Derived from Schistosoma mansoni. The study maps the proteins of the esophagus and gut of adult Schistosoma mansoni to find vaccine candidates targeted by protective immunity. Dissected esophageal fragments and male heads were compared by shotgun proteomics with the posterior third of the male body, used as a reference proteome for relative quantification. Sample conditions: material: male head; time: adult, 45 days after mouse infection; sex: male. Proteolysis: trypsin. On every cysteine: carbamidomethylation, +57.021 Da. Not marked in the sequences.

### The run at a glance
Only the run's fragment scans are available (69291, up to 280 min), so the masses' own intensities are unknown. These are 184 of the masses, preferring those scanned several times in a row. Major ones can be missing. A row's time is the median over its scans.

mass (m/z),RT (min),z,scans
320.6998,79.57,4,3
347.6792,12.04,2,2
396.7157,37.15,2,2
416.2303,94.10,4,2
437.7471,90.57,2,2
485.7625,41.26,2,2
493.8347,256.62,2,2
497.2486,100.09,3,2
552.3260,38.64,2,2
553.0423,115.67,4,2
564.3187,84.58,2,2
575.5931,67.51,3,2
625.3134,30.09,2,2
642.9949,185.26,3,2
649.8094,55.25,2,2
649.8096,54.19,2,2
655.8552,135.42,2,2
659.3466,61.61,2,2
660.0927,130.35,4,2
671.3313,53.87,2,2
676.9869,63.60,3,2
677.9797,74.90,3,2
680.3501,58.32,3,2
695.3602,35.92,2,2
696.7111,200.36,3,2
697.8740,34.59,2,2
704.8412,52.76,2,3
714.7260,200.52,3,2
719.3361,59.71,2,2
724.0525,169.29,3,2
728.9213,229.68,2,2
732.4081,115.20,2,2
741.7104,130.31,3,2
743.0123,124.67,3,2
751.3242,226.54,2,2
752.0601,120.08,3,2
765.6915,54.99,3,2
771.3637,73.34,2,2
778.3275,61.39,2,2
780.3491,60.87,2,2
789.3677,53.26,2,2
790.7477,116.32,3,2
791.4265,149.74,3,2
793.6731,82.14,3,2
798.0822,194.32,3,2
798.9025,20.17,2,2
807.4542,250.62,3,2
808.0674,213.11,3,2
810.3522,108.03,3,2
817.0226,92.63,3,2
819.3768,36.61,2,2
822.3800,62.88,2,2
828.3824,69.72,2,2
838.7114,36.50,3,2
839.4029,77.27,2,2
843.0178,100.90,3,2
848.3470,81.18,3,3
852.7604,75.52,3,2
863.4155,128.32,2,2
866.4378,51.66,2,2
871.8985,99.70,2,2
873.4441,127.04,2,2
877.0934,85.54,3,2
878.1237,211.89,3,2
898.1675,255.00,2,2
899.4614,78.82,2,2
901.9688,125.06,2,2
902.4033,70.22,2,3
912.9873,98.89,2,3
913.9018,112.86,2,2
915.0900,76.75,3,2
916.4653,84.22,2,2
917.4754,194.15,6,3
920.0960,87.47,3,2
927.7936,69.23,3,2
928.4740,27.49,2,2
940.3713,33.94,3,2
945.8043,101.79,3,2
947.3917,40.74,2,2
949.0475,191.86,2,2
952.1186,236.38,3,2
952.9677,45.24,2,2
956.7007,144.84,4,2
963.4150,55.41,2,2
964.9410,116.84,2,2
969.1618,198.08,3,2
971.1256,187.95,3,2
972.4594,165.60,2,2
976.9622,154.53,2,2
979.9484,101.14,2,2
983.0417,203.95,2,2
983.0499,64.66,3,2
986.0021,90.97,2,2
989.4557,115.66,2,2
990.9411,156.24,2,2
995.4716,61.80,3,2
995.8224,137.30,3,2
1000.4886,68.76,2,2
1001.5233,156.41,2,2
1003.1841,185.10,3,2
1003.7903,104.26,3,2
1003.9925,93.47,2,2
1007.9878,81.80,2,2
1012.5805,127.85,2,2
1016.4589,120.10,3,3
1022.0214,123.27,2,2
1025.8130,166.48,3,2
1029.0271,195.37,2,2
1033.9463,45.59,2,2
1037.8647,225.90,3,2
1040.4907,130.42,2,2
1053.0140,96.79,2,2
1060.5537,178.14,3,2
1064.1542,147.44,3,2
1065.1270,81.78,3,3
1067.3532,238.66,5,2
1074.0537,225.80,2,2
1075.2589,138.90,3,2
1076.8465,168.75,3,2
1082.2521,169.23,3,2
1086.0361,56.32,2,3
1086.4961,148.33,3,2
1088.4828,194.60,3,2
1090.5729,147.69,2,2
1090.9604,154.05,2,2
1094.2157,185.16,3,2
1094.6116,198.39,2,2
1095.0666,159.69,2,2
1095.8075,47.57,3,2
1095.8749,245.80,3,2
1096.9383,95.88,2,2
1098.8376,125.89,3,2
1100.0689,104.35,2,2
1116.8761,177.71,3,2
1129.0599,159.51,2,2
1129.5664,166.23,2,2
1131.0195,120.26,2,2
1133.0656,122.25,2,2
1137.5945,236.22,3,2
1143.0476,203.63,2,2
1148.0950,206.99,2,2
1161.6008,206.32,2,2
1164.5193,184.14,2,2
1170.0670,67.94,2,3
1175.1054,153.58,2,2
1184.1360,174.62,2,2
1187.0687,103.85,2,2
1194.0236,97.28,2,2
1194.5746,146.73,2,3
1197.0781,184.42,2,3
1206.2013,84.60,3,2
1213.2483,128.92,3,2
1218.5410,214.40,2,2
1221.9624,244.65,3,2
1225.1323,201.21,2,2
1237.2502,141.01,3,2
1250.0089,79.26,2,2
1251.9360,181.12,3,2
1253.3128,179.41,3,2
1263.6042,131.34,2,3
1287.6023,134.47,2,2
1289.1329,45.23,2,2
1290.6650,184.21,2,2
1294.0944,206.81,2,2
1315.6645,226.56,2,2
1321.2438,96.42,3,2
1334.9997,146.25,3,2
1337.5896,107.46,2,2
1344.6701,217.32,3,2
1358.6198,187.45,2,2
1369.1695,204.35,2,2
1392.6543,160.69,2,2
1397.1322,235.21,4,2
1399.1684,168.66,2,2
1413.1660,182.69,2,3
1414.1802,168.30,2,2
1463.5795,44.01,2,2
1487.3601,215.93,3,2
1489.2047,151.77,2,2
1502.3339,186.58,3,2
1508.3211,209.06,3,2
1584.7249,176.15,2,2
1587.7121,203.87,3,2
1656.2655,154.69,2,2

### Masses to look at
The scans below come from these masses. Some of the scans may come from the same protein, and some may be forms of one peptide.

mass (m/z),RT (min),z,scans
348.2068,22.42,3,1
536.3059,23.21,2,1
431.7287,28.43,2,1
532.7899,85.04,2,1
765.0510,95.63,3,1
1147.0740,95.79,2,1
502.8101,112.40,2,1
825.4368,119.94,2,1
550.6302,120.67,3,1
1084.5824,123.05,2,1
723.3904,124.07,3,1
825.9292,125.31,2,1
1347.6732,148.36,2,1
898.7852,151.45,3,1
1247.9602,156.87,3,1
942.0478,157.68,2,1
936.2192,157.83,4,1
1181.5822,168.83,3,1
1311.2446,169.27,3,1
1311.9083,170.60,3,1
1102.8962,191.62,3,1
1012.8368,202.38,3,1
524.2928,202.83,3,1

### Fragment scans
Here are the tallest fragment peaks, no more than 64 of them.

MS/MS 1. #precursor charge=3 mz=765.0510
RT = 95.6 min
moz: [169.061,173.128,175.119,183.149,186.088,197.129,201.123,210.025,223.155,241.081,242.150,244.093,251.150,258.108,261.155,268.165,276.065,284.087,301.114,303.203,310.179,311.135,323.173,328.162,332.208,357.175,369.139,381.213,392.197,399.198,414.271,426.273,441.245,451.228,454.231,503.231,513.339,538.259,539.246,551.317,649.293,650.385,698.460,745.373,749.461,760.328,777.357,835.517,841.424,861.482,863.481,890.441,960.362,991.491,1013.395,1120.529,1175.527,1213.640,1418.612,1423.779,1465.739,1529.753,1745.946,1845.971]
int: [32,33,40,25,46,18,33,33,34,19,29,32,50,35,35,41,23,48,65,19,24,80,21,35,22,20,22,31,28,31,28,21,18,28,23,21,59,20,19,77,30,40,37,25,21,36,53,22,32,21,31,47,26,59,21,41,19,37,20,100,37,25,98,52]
Assignments:
m/z 303.203: y3+ +GVK
m/z 513.339: y5+ +PL
m/z 698.460: y7+ +GK
m/z 835.517: y8+ +H
m/z 1845.971: y17+
m/z 186.088: b2+ +GQ
m/z 301.114: b3+ +D
m/z 745.373: y13-H2O++
m/z 169.061: b2-NH3+
m/z 284.087: b3-NH3+
Proposed sequence: GQDFPGIADQENWHGKPLGVK 0.90
Protein: transketolase (A0A5K4F1T0)

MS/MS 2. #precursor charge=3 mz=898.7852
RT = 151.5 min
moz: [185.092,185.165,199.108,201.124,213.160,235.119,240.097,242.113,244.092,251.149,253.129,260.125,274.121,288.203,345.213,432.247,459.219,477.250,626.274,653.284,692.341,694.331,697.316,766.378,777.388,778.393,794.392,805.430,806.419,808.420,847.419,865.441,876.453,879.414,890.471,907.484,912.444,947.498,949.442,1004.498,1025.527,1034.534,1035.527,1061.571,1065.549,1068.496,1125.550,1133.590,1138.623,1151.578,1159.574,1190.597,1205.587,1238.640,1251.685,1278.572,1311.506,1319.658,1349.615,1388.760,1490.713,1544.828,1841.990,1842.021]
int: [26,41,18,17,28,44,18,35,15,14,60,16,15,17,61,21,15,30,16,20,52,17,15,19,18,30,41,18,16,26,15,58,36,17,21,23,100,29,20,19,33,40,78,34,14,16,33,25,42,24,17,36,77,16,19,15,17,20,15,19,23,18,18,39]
Assignments:
m/z 477.250: y4+
m/z 692.341: y6+ +SQ
m/z 805.430: y7+ +L
m/z 876.453: y8+ +A
m/z 947.498: y9+ +A
m/z 1034.534: y10+ +S
m/z 1133.590: y11+ +V
m/z 1319.658: y13+ +DA
m/z 213.160: b2+ +VL
m/z 794.392: b7+
m/z 865.441: b8+ +A
m/z 1205.587: b12+
m/z 1490.713: b15+ +IGD
m/z 1068.496: y22-NH3++
m/z 847.419: b8-H2O+
m/z 185.165: a2+
m/z 244.092: internal EGG
Proposed sequence: VLTVEDHAPEGGIGDAVSAALSQCGIK 0.99
Protein: transketolase (A0A5K4F1T0)

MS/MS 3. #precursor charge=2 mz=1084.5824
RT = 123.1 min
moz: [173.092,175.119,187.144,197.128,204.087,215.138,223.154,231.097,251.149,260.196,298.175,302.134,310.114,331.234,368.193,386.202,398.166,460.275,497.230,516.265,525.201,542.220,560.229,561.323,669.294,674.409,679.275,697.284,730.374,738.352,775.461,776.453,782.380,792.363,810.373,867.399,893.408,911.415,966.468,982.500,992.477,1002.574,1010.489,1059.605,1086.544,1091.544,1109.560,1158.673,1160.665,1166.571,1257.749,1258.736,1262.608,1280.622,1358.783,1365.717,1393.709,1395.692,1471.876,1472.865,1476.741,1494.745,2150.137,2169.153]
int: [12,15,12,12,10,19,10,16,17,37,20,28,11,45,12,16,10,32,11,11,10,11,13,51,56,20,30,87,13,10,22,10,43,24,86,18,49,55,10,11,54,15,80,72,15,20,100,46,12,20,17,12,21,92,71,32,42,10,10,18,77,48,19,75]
Assignments:
m/z 260.196: y2+ +LK
m/z 331.234: y3+ +A
m/z 460.275: y4+ +E
m/z 561.323: y5+ +T
m/z 674.409: y6+ +L
m/z 775.461: y7+ +T
m/z 1002.574: y10+ +GGI
m/z 1059.605: y11+ +G
m/z 1158.673: y12+ +V
m/z 1257.749: y13+ +V
m/z 1358.783: y14+ +T
m/z 1471.876: y15+ +L
m/z 173.092: b2+ +TA
m/z 560.229: b7+
m/z 697.284: b8+ +H
m/z 810.373: b9+ +L
m/z 911.415: b10+ +T
m/z 1010.489: b11+ +V
m/z 1109.560: b12+ +V
m/z 1166.571: b13+ +G
m/z 1280.622: b15+ +GG
m/z 1393.709: b16+ +I
m/z 1494.745: b17+ +T
m/z 542.220: b7-H2O+
m/z 679.275: b8-H2O+
m/z 792.363: b9-H2O+
m/z 893.408: b10-H2O+
m/z 992.477: b11-H2O+
m/z 1091.544: b12-H2O+
m/z 1262.608: b15-H2O+
m/z 1476.741: b17-H2O+
m/z 669.294: a8+
m/z 782.380: a9+
m/z 982.500: a11+
m/z 1365.717: a16+
m/z 187.144: internal LT-CO
m/z 197.128: internal LT-H2O
m/z 215.138: internal LT
m/z 223.154: internal HL-CO
m/z 231.097: internal TE
m/z 251.149: internal HL
m/z 302.134: internal TEA
m/z 310.114: internal GDH
Proposed sequence: TAGSAGDHLTVVGGGITLTEALK 0.99
Protein: transketolase (A0A5K4F1T0)

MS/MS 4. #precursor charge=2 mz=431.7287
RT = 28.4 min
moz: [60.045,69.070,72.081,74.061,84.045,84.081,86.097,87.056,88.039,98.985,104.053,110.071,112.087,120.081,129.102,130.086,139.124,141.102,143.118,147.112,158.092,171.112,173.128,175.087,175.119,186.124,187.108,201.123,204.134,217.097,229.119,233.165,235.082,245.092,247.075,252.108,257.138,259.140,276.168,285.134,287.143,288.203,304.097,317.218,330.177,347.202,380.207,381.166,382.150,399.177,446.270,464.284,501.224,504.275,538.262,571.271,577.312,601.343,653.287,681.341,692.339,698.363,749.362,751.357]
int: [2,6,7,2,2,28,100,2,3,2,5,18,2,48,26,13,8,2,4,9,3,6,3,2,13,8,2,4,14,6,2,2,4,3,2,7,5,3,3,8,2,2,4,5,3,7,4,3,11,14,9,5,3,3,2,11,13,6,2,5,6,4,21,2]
Assignments:
m/z 175.119: y1+ +R
m/z 276.168: y2+ +T
m/z 347.202: y3+ +A
m/z 446.270: y4+ +V
m/z 577.312: y5+ +M
m/z 692.339: y6+ +D
m/z 749.362: y7+ +G
m/z 171.112: b2+ +IG
m/z 158.092: y1-NH3+
m/z 259.140: y2-NH3+
m/z 330.177: y3-NH3+
m/z 399.177: b4-H2O+
m/z 143.118: a2+
m/z 247.075: internal DM
m/z 304.097: internal GDM
m/z 72.081: Imm-V
m/z 74.061: Imm-T
m/z 86.097: Imm-L/I
m/z 88.039: Imm-D
m/z 104.053: Imm-M
m/z 112.087: Imm-R-NH3
Proposed sequence: IGDMVATR 0.90
Protein: transketolase (A0A5K4F1T0)

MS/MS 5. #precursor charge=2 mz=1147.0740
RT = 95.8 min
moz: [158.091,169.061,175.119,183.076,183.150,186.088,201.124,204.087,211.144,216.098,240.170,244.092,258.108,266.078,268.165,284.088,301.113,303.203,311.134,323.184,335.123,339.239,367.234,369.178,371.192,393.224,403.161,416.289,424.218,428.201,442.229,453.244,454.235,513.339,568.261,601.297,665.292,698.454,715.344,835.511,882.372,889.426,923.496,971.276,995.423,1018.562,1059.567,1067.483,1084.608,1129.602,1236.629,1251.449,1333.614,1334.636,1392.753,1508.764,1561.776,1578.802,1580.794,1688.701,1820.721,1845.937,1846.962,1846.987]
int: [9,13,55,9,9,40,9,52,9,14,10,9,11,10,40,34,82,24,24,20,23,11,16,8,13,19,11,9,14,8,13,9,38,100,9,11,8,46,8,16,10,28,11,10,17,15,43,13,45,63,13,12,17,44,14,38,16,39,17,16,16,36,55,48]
Same neutral mass as scan 1, at another charge and at about the same time. Shared peaks include scan 1's b2+, b3+, y3+, y5+, y7+, y8+ and y17+.
Assignments:
m/z 303.203: y3+ +GVK
m/z 416.289: y4+ +L
m/z 513.339: y5+ +P
m/z 698.454: y7+ +GK
m/z 835.511: y8+ +H
m/z 1392.753: y12+
m/z 1578.802: y14+ +AD
m/z 1845.937: y17+ +PGI
m/z 923.496: y17++
m/z 186.088: b2+ +GQ
m/z 301.113: b3+ +D
m/z 715.344: b7+
m/z 1561.776: y14-NH3+
m/z 169.061: b2-NH3+
m/z 284.088: b3-NH3+
m/z 158.091: a2+
m/z 268.165: internal PGI
m/z 323.184: internal HGK
m/z 339.239: internal KPL
m/z 367.234: internal PLGV
Proposed sequence: GQDFPGIADQENWHGKPLGVK 0.99
Protein: transketolase (A0A5K4F1T0)

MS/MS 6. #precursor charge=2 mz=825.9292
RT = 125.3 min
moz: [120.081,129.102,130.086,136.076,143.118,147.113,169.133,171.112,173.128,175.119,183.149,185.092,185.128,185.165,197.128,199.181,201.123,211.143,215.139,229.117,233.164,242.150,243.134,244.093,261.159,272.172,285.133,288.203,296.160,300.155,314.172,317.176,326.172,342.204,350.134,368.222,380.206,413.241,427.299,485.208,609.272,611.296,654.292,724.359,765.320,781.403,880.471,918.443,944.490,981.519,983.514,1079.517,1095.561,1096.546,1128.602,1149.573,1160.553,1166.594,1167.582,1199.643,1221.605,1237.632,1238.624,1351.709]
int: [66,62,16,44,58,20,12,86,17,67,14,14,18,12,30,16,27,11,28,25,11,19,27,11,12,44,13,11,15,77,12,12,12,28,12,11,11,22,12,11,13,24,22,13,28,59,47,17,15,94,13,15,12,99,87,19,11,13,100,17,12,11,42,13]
Assignments:
m/z 175.119: y1+ +R
m/z 288.203: y2+ +I
m/z 611.296: y4+ +CY
m/z 781.403: y6+ +GI
m/z 880.471: y7+ +V
m/z 981.519: y8+ +T
m/z 1096.546: y9+ +N(deam)
m/z 1167.582: y10+ +A
m/z 1238.624: y11+ +A
m/z 1351.709: y12+ +L
m/z 171.112: b2+ +AV
m/z 300.155: b3+ +E
m/z 413.241: b4+ +L
m/z 1079.517: y9-NH3+
m/z 1149.573: y10-H2O+
m/z 143.118: a2+
m/z 173.128: internal TV-CO
m/z 185.128: internal LA
m/z 201.123: internal TV
m/z 215.139: internal EL-CO
m/z 229.117: internal VE
m/z 243.134: internal EL
m/z 296.160: internal ELA-H2O
m/z 314.172: internal ELA
m/z 342.204: internal VEL
m/z 136.076: Imm-Y
Proposed sequence: AVELAAN(deam)TVGICYIR 0.99
Protein: transketolase (A0A5K4F1T0)

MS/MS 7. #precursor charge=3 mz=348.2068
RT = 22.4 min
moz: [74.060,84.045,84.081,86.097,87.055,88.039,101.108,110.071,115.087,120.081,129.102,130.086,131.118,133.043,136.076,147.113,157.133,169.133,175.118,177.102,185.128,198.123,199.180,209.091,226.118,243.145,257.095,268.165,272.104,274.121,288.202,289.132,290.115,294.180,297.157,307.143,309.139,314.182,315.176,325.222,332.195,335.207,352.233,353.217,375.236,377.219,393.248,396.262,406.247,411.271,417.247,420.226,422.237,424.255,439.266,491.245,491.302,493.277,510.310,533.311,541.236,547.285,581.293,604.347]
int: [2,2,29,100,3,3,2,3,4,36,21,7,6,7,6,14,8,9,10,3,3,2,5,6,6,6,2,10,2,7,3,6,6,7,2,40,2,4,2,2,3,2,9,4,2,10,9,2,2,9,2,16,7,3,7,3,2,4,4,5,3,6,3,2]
Assignments:
m/z 147.113: y1+ +K
m/z 74.060: y1++
m/z 307.143: y2+ +C
m/z 420.226: y3+ +I
m/z 533.311: y4+ +L
m/z 604.347: y5+ +A
m/z 243.145: b2+ +NK
m/z 439.266: b4+ +PV
m/z 129.102: y1-H2O+
m/z 130.086: y1-NH3+
m/z 289.132: y2-H2O+
m/z 290.115: y2-NH3+
m/z 226.118: b2-NH3+
m/z 422.237: b4-NH3+
m/z 493.277: b5-NH3+
m/z 87.055: a1+
m/z 411.271: a4+
m/z 157.133: internal AL-CO
m/z 185.128: internal AL
m/z 268.165: internal PVA
m/z 274.121: internal IC
m/z 325.222: internal KPV
m/z 396.262: internal KPVA
m/z 84.081: Imm-K-NH3
m/z 86.097: Imm-L/I
m/z 101.108: Imm-K
m/z 133.043: Imm-C(cam)
Proposed sequence: NKPVALICK 0.99
Protein: transketolase (A0A5K4F1T0)

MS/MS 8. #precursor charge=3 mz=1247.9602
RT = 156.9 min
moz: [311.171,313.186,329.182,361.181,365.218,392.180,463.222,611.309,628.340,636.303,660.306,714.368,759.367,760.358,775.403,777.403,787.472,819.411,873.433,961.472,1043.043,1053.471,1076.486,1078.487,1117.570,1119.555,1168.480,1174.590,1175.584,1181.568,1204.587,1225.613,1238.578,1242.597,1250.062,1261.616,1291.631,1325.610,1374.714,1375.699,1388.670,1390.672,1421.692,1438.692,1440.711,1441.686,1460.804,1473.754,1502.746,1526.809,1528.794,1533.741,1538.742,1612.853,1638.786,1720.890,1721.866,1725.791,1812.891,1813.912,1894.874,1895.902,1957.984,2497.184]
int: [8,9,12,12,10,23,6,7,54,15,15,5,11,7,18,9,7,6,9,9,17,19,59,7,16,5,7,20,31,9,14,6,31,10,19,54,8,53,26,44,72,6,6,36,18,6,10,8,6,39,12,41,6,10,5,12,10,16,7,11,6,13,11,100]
Assignments:
m/z 636.303: y5+
m/z 1076.486: y9+
m/z 1204.587: y10+ +K
m/z 1291.631: y11+ +S
m/z 1388.670: y12+ +P
m/z 1895.902: y17+
m/z 2497.184: y23+
m/z 329.182: b3+ +AKE
m/z 819.411: b7+
m/z 1117.570: b10+ +LNA
m/z 311.171: b3-H2O+
m/z 714.368: b13-H2O++
m/z 313.186: internal AQL
m/z 392.180: internal LDY
Proposed sequence: AKEVLDYLNAQLSNTSVGSYSLPSKPLDDCSELK 0.90
Protein: transketolase (A0A5K4F1T0)

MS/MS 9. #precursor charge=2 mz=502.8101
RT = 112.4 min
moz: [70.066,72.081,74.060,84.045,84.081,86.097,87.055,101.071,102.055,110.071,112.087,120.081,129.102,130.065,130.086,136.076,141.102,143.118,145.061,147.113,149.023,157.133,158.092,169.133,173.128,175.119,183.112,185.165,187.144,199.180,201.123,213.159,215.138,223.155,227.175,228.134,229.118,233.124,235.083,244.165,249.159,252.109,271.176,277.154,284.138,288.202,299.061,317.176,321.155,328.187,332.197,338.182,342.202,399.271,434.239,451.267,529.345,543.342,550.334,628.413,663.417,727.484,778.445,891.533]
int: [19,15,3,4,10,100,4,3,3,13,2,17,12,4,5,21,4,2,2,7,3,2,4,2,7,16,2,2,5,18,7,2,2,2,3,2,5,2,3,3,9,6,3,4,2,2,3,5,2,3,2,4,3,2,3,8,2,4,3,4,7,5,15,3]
Assignments:
m/z 175.119: y1+ +R
m/z 288.202: y2+ +L
m/z 451.267: y3+ +Y
m/z 550.334: y4+ +V
m/z 663.417: y5+ +I
m/z 778.445: y6+ +D
m/z 891.533: y7+ +I
m/z 227.175: b2+ +II
m/z 342.202: b3+ +D
m/z 158.092: y1-NH3+
m/z 271.176: y2-NH3+
m/z 434.239: y3-NH3+
m/z 199.180: a2+
m/z 185.165: internal IV-CO
m/z 201.123: internal ID-CO
m/z 213.159: internal IV
m/z 229.118: internal ID
m/z 249.159: internal YL-CO
m/z 277.154: internal YL
m/z 328.187: internal DIV
m/z 72.081: Imm-V
m/z 86.097: Imm-L/I
m/z 112.087: Imm-R-NH3
m/z 136.076: Imm-Y
Proposed sequence: IIDIVYLR 0.99
Protein: Trafficking protein particle complex subunit 5 (A0A5K4F416)

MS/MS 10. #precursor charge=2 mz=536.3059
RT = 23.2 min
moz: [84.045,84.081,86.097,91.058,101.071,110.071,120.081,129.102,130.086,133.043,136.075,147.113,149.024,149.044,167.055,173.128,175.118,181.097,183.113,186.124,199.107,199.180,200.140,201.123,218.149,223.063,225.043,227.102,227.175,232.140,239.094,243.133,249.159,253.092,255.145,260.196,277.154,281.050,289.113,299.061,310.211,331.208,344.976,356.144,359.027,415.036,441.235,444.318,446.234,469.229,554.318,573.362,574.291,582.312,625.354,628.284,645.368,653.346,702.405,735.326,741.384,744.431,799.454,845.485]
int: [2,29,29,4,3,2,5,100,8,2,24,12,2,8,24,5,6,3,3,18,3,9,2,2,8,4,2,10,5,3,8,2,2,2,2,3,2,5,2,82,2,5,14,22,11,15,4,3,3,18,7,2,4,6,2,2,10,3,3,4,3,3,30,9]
Assignments:
m/z 147.113: y1+ +K
m/z 218.149: y2+ +A
m/z 444.318: y4+ +LL
m/z 573.362: y5+ +E
m/z 702.405: y6+ +E
m/z 799.454: y7+ +P
m/z 628.284: b6+
m/z 741.384: b7+ +L
m/z 129.102: y1-H2O+
m/z 130.086: y1-NH3+
m/z 200.140: y2-H2O+
m/z 201.123: y2-NH3+
m/z 255.145: b3-H2O+
m/z 84.045: Imm-E-H2O
m/z 84.081: Imm-K-NH3
m/z 86.097: Imm-L/I
Proposed sequence: SGKPEELLAK 0.99
Protein: transketolase (A0A5K4F1T0)

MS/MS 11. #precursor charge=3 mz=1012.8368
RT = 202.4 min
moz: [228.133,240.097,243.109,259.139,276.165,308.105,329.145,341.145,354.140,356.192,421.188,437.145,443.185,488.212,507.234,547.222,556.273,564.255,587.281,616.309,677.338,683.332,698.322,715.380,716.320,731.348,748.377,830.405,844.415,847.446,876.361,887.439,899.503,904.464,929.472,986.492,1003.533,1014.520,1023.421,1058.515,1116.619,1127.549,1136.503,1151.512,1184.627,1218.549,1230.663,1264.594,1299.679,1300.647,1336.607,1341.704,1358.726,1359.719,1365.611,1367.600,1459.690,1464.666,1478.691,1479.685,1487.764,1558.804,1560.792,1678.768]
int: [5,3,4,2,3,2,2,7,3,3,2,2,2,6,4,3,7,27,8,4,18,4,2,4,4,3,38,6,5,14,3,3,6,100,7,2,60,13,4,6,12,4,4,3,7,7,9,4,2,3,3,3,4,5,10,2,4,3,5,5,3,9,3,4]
Assignments:
m/z 276.165: y2+ +TR
m/z 507.234: y4+ +CA
m/z 564.255: y5+ +G
m/z 677.338: y6+ +I
m/z 748.377: y7+ +A
m/z 847.446: y8+ +V
m/z 904.464: y9+ +G
m/z 1003.533: y10+ +V
m/z 1116.619: y11+ +L
m/z 1230.663: y12+ +N
m/z 1358.726: y13+ +Q
m/z 1487.764: y14+ +E
m/z 1558.804: y15+ +A
m/z 683.332: b6+
m/z 830.405: b7+ +F
m/z 929.472: b8+ +V
m/z 1058.515: b9+ +E
m/z 1218.549: b10+ +C
m/z 1365.611: b11+ +F
m/z 1478.691: b12+ +I
m/z 1678.768: b14+ +AE
m/z 259.139: y2-NH3+
m/z 547.222: y5-NH3+
m/z 731.348: y7-NH3+
m/z 887.439: y9-NH3+
m/z 1341.704: y13-NH3+
m/z 228.133: internal NL
m/z 243.109: internal QN
m/z 308.105: internal CF
m/z 329.145: internal AEQ
m/z 341.145: internal PDQ
m/z 356.192: internal QNL
m/z 421.188: internal CFI
m/z 437.145: internal ECF
m/z 443.185: internal AEQN
m/z 488.212: internal PDQF
m/z 587.281: internal PDQFV
m/z 716.320: internal PDQFVE
m/z 1359.719: y13+ 13C
m/z 1479.685: b12+ 13C
Proposed sequence: DVKPDQFVECFIAEQNLVGVAIGCATR 0.99
Protein: transketolase (A0A5K4F1T0)

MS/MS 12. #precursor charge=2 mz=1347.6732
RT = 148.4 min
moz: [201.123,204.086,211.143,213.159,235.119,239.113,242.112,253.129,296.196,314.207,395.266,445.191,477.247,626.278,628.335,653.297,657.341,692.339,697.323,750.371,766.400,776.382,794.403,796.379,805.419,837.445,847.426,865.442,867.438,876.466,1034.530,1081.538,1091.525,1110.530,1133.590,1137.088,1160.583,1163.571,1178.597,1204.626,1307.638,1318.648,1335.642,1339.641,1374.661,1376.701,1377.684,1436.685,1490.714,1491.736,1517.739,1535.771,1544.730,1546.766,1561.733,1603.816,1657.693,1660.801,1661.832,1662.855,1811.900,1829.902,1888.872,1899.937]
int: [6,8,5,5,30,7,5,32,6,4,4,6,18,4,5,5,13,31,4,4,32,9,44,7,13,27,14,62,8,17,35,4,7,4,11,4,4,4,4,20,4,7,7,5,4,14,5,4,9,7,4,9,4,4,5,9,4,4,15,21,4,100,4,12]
The same neutral mass as scan 2, at another charge, but 3 min earlier. The peaks in common include that scan's b8+, b15+, y4+, y6+, y7+, y8+, y10+ and y11+.
Assignments:
m/z 477.247: y4+
m/z 692.339: y6+ +SQ
m/z 805.419: y7+ +L
m/z 876.466: y8+ +A
m/z 1034.530: y10+ +SA
m/z 1133.590: y11+ +V
m/z 1204.626: y12+ +A
m/z 1376.701: y14+ +GD
m/z 1546.766: y16+ +GI
m/z 1603.816: y17+ +G
m/z 1829.902: y19+ +PE
m/z 213.159: b2+ +VL
m/z 314.207: b3+ +T
m/z 657.341: b6+ +VED
m/z 794.403: b7+ +H
m/z 865.442: b8+ +A
m/z 1091.525: b10+ +PE
m/z 1318.648: b13+ +GGI
m/z 1490.714: b15+ +GD
m/z 1561.733: b16+ +A
m/z 1660.801: b17+ +V
m/z 1811.900: y19-H2O+
m/z 296.196: b3-H2O+
m/z 395.266: b4-H2O+
m/z 776.382: b7-H2O+
m/z 847.426: b8-H2O+
m/z 837.445: a8+
m/z 201.123: internal TV
m/z 445.191: internal TVED
Proposed sequence: VLTVEDHAPEGGIGDAVSAALSQCGIK 0.99
Protein: transketolase (A0A5K4F1T0)

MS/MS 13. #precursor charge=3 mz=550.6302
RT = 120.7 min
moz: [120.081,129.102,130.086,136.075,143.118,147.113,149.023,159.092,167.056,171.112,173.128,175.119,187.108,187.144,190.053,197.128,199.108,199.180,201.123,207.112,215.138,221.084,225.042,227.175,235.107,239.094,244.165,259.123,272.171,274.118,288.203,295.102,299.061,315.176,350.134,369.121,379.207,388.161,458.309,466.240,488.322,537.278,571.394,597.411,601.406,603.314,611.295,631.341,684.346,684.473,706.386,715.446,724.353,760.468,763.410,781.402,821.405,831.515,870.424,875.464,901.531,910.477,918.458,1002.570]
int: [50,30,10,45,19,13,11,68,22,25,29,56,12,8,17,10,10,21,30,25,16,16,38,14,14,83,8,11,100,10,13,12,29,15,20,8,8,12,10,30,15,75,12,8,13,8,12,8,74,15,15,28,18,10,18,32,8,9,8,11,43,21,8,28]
Compared with scan 6, the neutral mass is about 0.98 Da lighter. The peaks in common include that scan's b2+, y1+, y2+, y4+ and y6+.
Assignments:
m/z 175.119: y1+ +R
m/z 288.203: y2+ +I
m/z 611.295: y4+ +CY
m/z 781.402: y6+ +GI
m/z 171.112: b2+ +AV
m/z 143.118: a2+
m/z 136.075: Imm-Y
Proposed sequence: AVELAANTVGICYIR 0.90
Protein: transketolase (A0A5K4F1T0)

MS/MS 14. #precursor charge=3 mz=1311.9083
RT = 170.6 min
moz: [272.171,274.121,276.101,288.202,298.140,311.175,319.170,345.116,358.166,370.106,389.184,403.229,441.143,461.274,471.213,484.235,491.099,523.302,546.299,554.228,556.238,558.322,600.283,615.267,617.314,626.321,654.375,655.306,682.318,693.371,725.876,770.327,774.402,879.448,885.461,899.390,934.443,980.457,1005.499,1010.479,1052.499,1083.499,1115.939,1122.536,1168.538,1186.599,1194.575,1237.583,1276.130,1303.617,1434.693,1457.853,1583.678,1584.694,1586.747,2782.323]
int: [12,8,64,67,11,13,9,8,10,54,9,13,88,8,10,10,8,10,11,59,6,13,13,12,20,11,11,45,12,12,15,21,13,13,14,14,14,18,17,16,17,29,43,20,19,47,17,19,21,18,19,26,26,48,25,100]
Assignments:
m/z 655.306: y5+
m/z 770.327: y6+ +D
m/z 899.390: y7+ +E
m/z 1083.499: y9+ +AL
m/z 1583.678: y14+
m/z 276.101: b3+ +M(ox)GA
m/z 389.184: b4+ +I
m/z 1584.694: y14+ 13C
Proposed sequence: M(ox)GAISQTNCNFAGSHVGVSIGEDGPSQMALEDMAMFR via the M+2 peak 0.25; alternatively M(ox)GAISQTN(deam)CNFAGSHVGVSIGEDGPSQMALEDMAMFR via the M+1 peak 0.15; alternatively M(ox)GAISQTNCN(deam)FAGSHVGVSIGEDGPSQMALEDMAMFR via the M+1 peak 0.10; alternatively M(ox)GAISQTNCNFAGSHVGVSIGEDGPSQ(deam)MALEDMAMFR via the M+1 peak 0.05
A deamidated peptide is hard to tell from a heavier isotope of the unmodified one.
Protein: transketolase (A0A5K4F1T0), if the peptide is right

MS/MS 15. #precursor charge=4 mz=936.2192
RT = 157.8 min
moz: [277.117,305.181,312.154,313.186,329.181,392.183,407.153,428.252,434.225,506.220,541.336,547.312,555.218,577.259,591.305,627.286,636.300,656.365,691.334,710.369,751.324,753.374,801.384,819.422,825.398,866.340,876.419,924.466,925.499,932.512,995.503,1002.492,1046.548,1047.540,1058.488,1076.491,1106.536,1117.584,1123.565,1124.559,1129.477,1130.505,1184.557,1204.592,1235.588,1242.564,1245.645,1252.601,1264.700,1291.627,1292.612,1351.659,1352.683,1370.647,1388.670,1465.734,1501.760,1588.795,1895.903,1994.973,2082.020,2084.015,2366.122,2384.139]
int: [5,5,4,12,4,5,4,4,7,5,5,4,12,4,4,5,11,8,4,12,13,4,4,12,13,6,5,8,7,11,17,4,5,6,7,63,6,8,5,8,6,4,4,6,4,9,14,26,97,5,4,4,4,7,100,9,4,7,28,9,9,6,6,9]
The same neutral mass as scan 8, in a different charge state. Recurring here: that scan's b7+, b10+, y5+, y9+, y10+, y11+, y12+ and y17+.
Assignments:
m/z 636.300: y5+
m/z 751.324: y6+ +D
m/z 866.340: y7+ +D
m/z 1076.491: y9+ +PL
m/z 1204.592: y10+ +K
m/z 1291.627: y11+ +S
m/z 1388.670: y12+ +P
m/z 1501.760: y13+ +L
m/z 1588.795: y14+ +S
m/z 876.419: y15++ +Y
m/z 1895.903: y17+ +GS
m/z 1994.973: y18+ +V
m/z 2082.020: y19+ +S
m/z 2384.139: y22+ +SNT
m/z 329.181: b3+ +AKE
m/z 428.252: b4+ +V
m/z 541.336: b5+ +L
m/z 656.365: b6+ +D
m/z 819.422: b7+ +Y
m/z 932.512: b8+ +L
m/z 1046.548: b9+ +N
m/z 1117.584: b10+ +A
m/z 1245.645: b11+ +Q
m/z 1058.488: y9-H2O+
m/z 1370.647: y12-H2O+
m/z 2366.122: y22-H2O+
m/z 312.154: b3-NH3+
m/z 313.186: internal AQL
m/z 392.183: internal LDY
m/z 506.220: internal DYLN
Proposed sequence: AKEVLDYLNAQLSNTSVGSYSLPSKPLDDCSELK 0.99
Protein: transketolase (A0A5K4F1T0)

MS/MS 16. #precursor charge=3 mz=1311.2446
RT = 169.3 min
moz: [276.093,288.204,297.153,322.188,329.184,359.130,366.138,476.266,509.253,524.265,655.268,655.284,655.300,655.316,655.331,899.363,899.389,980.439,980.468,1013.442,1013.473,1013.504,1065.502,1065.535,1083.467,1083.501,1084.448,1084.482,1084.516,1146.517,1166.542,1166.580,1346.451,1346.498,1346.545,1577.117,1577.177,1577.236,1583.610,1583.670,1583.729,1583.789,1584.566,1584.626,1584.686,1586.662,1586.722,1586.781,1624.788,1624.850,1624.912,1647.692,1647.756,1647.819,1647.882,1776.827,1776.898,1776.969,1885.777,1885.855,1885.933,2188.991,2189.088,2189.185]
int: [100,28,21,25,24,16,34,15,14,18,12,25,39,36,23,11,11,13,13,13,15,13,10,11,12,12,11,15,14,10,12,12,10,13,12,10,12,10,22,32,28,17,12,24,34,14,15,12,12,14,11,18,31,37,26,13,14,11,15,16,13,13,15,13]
Assignments:
m/z 322.188: y2+ +FR
m/z 524.265: y4+ +AM
m/z 655.300: y5+ +M
m/z 899.363: y7+ +ED
m/z 1083.501: y9+ +AL
m/z 1065.502: y9-H2O+
Proposed sequence: MGAISQTNCNFAGSHVGVSIGEDGPSQM(ox)ALEDMAMFR 0.50; alternatively M(ox)GAISQTNCNFAGSHVGVSIGEDGPSQMALEDMAMFR 0.10
Same sequence; the site is what is uncertain.
Protein: transketolase (A0A5K4F1T0), if the peptide is right

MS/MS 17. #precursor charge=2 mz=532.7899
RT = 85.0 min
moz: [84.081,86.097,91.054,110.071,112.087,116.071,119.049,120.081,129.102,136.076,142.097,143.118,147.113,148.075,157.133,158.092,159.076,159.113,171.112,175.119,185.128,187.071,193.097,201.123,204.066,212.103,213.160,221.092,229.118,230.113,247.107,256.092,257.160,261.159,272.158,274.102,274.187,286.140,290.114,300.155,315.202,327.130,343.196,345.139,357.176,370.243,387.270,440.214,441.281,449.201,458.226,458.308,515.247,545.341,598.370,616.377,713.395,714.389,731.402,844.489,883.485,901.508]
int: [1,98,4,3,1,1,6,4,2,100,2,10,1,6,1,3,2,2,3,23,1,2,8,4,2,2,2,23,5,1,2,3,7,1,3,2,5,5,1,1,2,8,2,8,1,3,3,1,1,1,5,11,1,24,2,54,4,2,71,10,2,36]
Assignments:
m/z 175.119: y1+ +R
m/z 274.187: y2+ +V
m/z 387.270: y3+ +I
m/z 458.308: y4+ +A
m/z 545.341: y5+ +S
m/z 616.377: y6+ +A
m/z 731.402: y7+ +D
m/z 844.489: y8+ +I
m/z 901.508: y9+ +G
m/z 221.092: b2+ +YG
m/z 449.201: b4+ +ID
m/z 158.092: y1-NH3+
m/z 257.160: y2-NH3+
m/z 370.243: y3-NH3+
m/z 441.281: y4-NH3+
m/z 598.370: y6-H2O+
m/z 713.395: y7-H2O+
m/z 193.097: a2+
m/z 143.118: internal GI-CO
m/z 157.133: internal AI-CO
m/z 159.076: internal AS
m/z 171.112: internal GI
m/z 185.128: internal AI
m/z 187.071: internal DA
m/z 201.123: internal ID-CO
m/z 212.103: internal ASA-H2O
m/z 213.160: internal IV
m/z 229.118: internal ID
m/z 230.113: internal ASA
m/z 256.092: internal DAS-H2O
m/z 272.158: internal SAI
m/z 274.102: internal DAS
m/z 286.140: internal GID
m/z 300.155: internal IDA
m/z 343.196: internal ASAI
m/z 345.139: internal DASA
m/z 357.176: internal GIDA
m/z 86.097: Imm-L/I
m/z 112.087: Imm-R-NH3
m/z 136.076: Imm-Y
Proposed sequence: YGIDASAIVR 0.99
Protein: transketolase (A0A5K4F1T0)

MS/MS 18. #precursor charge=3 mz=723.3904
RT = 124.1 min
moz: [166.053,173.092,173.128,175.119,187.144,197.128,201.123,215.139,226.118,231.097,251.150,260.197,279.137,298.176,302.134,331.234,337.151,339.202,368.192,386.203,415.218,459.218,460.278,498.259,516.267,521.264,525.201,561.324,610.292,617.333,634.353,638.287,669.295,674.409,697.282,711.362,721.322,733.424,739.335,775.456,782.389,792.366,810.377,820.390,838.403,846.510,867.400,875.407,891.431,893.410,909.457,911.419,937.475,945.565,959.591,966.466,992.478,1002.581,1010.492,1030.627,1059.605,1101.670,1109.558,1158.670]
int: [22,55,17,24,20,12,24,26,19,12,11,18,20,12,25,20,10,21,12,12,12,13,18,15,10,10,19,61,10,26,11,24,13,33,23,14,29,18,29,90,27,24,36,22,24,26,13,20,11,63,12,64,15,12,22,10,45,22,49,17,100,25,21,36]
The same neutral mass as scan 3, in a different charge state. Recurring here: that scan's y3+, y4+, y5+, y6+, y7+, y10+, y11+ and y12+.
Assignments:
m/z 260.197: y2+ +LK
m/z 331.234: y3+ +A
m/z 460.278: y4+ +E
m/z 561.324: y5+ +T
m/z 674.409: y6+ +L
m/z 775.456: y7+ +T
m/z 945.565: y9+ +GI
m/z 1002.581: y10+ +G
m/z 1059.605: y11+ +G
m/z 1158.670: y12+ +V
m/z 173.092: b2+ +TA
m/z 697.282: b8+
m/z 810.377: b9+ +L
m/z 911.419: b10+ +T
m/z 1010.492: b11+ +V
m/z 1109.558: b12+ +V
m/z 792.366: b9-H2O+
m/z 893.410: b10-H2O+
m/z 992.478: b11-H2O+
m/z 669.295: a8+
m/z 173.128: internal TV-CO
m/z 187.144: internal LT-CO
m/z 197.128: internal LT-H2O
m/z 201.123: internal TV
m/z 215.139: internal LT
m/z 231.097: internal TE
m/z 251.150: internal HL
m/z 302.134: internal TEA
m/z 415.218: internal LTEA
Proposed sequence: TAGSAGDHLTVVGGGITLTEALK 0.99
Protein: transketolase (A0A5K4F1T0)

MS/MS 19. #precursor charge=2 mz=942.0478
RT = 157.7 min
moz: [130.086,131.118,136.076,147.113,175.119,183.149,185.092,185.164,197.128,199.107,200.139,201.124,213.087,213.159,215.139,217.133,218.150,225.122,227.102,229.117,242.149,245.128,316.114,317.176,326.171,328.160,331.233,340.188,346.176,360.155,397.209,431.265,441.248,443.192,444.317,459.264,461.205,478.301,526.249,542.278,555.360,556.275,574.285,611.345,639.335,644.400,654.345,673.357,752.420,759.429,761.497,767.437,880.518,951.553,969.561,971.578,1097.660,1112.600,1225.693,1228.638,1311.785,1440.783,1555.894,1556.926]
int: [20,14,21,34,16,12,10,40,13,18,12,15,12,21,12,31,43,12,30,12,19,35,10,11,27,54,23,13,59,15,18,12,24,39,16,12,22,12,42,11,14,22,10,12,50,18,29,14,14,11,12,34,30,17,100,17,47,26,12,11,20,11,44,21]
Assignments:
m/z 147.113: y1+ +K
m/z 218.150: y2+ +A
m/z 331.233: y3+ +L
m/z 444.317: y4+ +L
m/z 644.400: y6+ +AE
m/z 759.429: y7+ +D
m/z 969.561: y9+ +PI
m/z 1097.660: y10+ +K
m/z 1311.785: y12+ +TI
m/z 1555.894: y14+ +PF
m/z 213.159: b2+ +VI
m/z 673.357: b6+
m/z 130.086: y1-NH3+
m/z 200.139: y2-H2O+
m/z 201.124: y2-NH3+
m/z 951.553: y9-H2O+
m/z 611.345: b11-H2O++
m/z 185.164: a2+
m/z 316.114: internal DAE
m/z 326.171: internal IDP
m/z 346.176: internal PFT
m/z 360.155: internal DPF
m/z 397.209: internal PIDA
m/z 461.205: internal DPFT
m/z 526.249: internal PIDAE
m/z 639.335: internal PIDAEL
Proposed sequence: VIDPFTIKPIDAELLAK 0.99
Protein: transketolase (A0A5K4F1T0)

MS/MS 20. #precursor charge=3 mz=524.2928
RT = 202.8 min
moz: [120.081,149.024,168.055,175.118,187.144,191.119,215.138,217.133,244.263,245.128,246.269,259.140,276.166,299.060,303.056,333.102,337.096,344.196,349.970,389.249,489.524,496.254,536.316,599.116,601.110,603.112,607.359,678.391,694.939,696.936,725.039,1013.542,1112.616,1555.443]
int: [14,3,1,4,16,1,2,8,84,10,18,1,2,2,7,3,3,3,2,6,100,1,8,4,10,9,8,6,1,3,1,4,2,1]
Assignments:
m/z 175.118: y1+ +R
m/z 276.166: y2+ +T
m/z 389.249: y3+ +L
m/z 536.316: y4+ +F
m/z 607.359: y5+ +A
m/z 678.391: y6+ +A
m/z 1013.542: y9+ +STF
m/z 1112.616: y10+ +V
m/z 215.138: b2+ +TI
m/z 259.140: y2-NH3+
m/z 187.144: a2+
m/z 344.196: internal PFV
m/z 120.081: Imm-F
Proposed sequence: TIPFVSTFAAFLTR 0.99
Protein: transketolase (A0A5K4F1T0)

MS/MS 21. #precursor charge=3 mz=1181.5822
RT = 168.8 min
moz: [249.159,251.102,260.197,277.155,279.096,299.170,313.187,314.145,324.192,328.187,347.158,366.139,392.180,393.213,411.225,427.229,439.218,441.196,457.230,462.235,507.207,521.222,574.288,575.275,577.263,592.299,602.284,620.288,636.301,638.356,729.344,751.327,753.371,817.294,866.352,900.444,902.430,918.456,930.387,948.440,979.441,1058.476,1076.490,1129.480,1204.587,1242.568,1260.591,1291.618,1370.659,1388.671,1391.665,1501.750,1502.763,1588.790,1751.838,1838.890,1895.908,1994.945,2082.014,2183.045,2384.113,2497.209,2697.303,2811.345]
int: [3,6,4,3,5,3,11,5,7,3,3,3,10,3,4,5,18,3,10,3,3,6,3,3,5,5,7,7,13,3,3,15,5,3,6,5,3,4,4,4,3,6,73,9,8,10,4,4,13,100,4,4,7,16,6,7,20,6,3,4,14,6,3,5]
Compared with scan 15, the neutral mass is about 199.12 Da lighter. Recurring here: that scan's y11+, y12+, y13+, y14+, y17+, y18+, y19+ and y22+. Shifted by that mass: scan 15's b7+ to 620.288 (b5+ here), b10+ to 918.456 (b8+ here).
Assignments:
m/z 260.197: y2+ +LK
m/z 636.301: y5+ +CSE
m/z 751.327: y6+ +D
m/z 866.352: y7+ +D
m/z 979.441: y8+ +L
m/z 1076.490: y9+ +P
m/z 1204.587: y10+ +K
m/z 1291.618: y11+ +S
m/z 1388.671: y12+ +P
m/z 1501.750: y13+ +L
m/z 1588.790: y14+ +S
m/z 1751.838: y15+ +Y
m/z 1838.890: y16+ +S
m/z 1895.908: y17+ +G
m/z 948.440: y17++
m/z 1994.945: y18+ +V
m/z 2082.014: y19+ +S
m/z 2183.045: y20+ +T
m/z 2384.113: y22+ +SN
m/z 2497.209: y23+ +L
m/z 457.230: b4+
m/z 620.288: b5+ +Y
m/z 918.456: b8+ +LNA
m/z 1058.476: y9-H2O+
m/z 1370.659: y12-H2O+
m/z 324.192: b3-H2O+
m/z 439.218: b4-H2O+
m/z 602.284: b5-H2O+
m/z 900.444: b8-H2O+
m/z 592.299: a5+
m/z 249.159: internal YL-CO
m/z 251.102: internal SY
m/z 277.155: internal YL
m/z 279.096: internal DY
m/z 299.170: internal LNA
m/z 313.187: internal AQL
m/z 314.145: internal NAQ
m/z 328.187: internal VLD
m/z 392.180: internal LDY
m/z 427.229: internal LNAQ
m/z 441.196: internal PLDD
m/z 462.235: internal YLNA
m/z 1502.763: y13+ 13C
Proposed sequence: EVLDYLNAQLSNTSVGSYSLPSKPLDDCSELK 0.99
Protein: transketolase (A0A5K4F1T0)

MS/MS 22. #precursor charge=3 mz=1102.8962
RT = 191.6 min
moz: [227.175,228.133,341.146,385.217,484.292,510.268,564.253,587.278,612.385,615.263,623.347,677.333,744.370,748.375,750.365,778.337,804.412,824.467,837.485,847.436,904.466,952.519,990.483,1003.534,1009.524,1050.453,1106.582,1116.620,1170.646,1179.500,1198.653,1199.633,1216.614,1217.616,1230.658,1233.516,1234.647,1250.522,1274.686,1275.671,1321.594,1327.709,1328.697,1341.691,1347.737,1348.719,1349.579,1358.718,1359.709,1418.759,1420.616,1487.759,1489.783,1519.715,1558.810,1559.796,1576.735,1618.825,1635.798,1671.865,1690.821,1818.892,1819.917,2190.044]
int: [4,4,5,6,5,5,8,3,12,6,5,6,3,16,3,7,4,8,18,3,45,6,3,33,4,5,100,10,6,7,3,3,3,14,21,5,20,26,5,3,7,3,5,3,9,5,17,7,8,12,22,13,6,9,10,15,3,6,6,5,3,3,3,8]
Assignments:
m/z 564.253: y5+
m/z 677.333: y6+ +I
m/z 748.375: y7+ +A
m/z 847.436: y8+ +V
m/z 904.466: y9+ +G
m/z 1003.534: y10+ +V
m/z 1116.620: y11+ +L
m/z 1230.658: y12+ +N
m/z 1358.718: y13+ +Q
m/z 1558.810: y15+ +AE
m/z 1671.865: y16+ +I
m/z 385.217: b3+ +LRD
m/z 484.292: b4+ +V
m/z 612.385: b5+ +K
m/z 824.467: b7+ +PD
m/z 952.519: b8+ +Q
m/z 1198.653: b10+ +FV
m/z 1327.709: b11+ +E
m/z 1487.759: b12+ +C
m/z 744.370: b12++
m/z 1818.892: b15+ +FIA
m/z 2190.044: b18+ +EQN
m/z 1341.691: y13-NH3+
m/z 228.133: internal GVA
m/z 341.146: internal PDQ
m/z 587.278: internal PDQFV
m/z 1359.709: y13+ 13C
Proposed sequence: LRDVKPDQFVECFIAEQNLVGVAIGCATR via the M+1 peak 0.85
Protein: transketolase (A0A5K4F1T0)

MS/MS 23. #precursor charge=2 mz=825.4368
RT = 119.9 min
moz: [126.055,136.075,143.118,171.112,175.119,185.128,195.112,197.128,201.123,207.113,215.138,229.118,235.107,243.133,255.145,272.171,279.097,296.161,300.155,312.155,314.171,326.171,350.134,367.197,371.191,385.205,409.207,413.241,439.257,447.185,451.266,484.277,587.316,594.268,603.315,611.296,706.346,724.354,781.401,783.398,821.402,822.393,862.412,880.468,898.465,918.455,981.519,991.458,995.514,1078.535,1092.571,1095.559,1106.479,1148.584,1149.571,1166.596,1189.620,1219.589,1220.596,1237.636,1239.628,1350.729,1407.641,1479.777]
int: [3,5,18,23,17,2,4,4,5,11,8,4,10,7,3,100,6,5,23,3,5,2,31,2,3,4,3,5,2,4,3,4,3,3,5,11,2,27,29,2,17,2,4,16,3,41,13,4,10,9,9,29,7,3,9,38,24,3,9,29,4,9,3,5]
Same neutral mass as scan 13, at another charge. Shared peaks include that scan's b2+, y1+, y4+ and y6+.
Assignments:
m/z 175.119: y1+ +R
m/z 451.266: y3+ +YI
m/z 611.296: y4+ +C
m/z 781.401: y6+ +GI
m/z 880.468: y7+ +V
m/z 981.519: y8+ +T
m/z 1095.559: y9+ +N
m/z 1166.596: y10+ +A
m/z 1237.636: y11+ +A
m/z 1350.729: y12+ +L
m/z 171.112: b2+ +AV
m/z 300.155: b3+ +E
m/z 413.241: b4+ +L
m/z 484.277: b5+ +A
m/z 594.268: y4-NH3+
m/z 1078.535: y9-NH3+
m/z 1148.584: y10-H2O+
m/z 1149.571: y10-NH3+
m/z 143.118: a2+
m/z 185.128: internal LA
m/z 201.123: internal TV
m/z 215.138: internal EL-CO
m/z 229.118: internal VE
m/z 243.133: internal EL
m/z 296.161: internal ELA-H2O
m/z 314.171: internal ELA
m/z 385.205: internal ELAA
m/z 136.075: Imm-Y
Proposed sequence: AVELAANTVGICYIR 0.99
Protein: transketolase (A0A5K4F1T0)
Looks chimeric with: AYDIPPPPVDISDPR (2+, m/z 826.42): b2+ 235.107, y2+ 272.171, b3+ 350.134, y5+ 587.316, y8+ 898.465, y9+ 995.514, y10+ 1092.571, y11+ 1189.620

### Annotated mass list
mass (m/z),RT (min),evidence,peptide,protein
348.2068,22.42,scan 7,NKPVALICK,transketolase (A0A5K4F1T0)
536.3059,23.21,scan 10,SGKPEELLAK,transketolase (A0A5K4F1T0)
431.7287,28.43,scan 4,IGDMVATR,transketolase (A0A5K4F1T0)
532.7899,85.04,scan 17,YGIDASAIVR,transketolase (A0A5K4F1T0)
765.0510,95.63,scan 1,GQDFPGIADQENWHGKPLGVK,transketolase (A0A5K4F1T0)
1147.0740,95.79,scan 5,GQDFPGIADQENWHGKPLGVK,transketolase (A0A5K4F1T0)
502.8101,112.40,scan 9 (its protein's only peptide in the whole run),IIDIVYLR,Trafficking protein particle complex subunit 5 (A0A5K4F416) (rests on one peptide)
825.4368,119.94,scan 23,AVELAANTVGICYIR,transketolase (A0A5K4F1T0)
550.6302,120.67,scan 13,AVELAANTVGICYIR,transketolase (A0A5K4F1T0)
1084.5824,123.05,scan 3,TAGSAGDHLTVVGGGITLTEALK,transketolase (A0A5K4F1T0)
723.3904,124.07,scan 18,TAGSAGDHLTVVGGGITLTEALK,transketolase (A0A5K4F1T0)
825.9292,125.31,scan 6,AVELAAN(deam)TVGICYIR,transketolase (A0A5K4F1T0)
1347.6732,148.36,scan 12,VLTVEDHAPEGGIGDAVSAALSQCGIK,transketolase (A0A5K4F1T0)
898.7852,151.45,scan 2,VLTVEDHAPEGGIGDAVSAALSQCGIK,transketolase (A0A5K4F1T0)
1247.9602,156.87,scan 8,AKEVLDYLNAQLSNTSVGSYSLPSKPLDDCSELK,transketolase (A0A5K4F1T0)
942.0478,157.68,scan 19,VIDPFTIKPIDAELLAK,transketolase (A0A5K4F1T0)
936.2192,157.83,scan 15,AKEVLDYLNAQLSNTSVGSYSLPSKPLDDCSELK,transketolase (A0A5K4F1T0)
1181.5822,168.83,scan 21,EVLDYLNAQLSNTSVGSYSLPSKPLDDCSELK,transketolase (A0A5K4F1T0)
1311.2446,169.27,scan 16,MGAISQTNCNFAGSHVGVSIGEDGPSQM(ox)ALEDMAMFR (only a guess),"transketolase (A0A5K4F1T0), if the peptide is right"
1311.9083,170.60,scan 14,M(ox)GAISQTNCNFAGSHVGVSIGEDGPSQMALEDMAMFR via the M+2 peak (only a guess),"transketolase (A0A5K4F1T0), if the peptide is right"
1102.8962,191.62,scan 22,LRDVKPDQFVECFIAEQNLVGVAIGCATR via the M+1 peak,transketolase (A0A5K4F1T0)
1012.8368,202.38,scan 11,DVKPDQFVECFIAEQNLVGVAIGCATR,transketolase (A0A5K4F1T0)
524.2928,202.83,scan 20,TIPFVSTFAAFLTR,transketolase (A0A5K4F1T0)

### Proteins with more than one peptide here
- Scans 1, 2, 3, 4, 5, 6, 7, 8, 10, 11, 12, 13, 15, 17, 18, 19, 20, 21, 22 and 23: 14 peptides of transketolase (A0A5K4F1T0). These scans cover residues 228-236, 240-294, 309-316, 349-377, 380-393, 455-469, 495-517, 531-547, 556-582 and 596-615 of its 624 residues. Scans 14 and 16 may belong here too.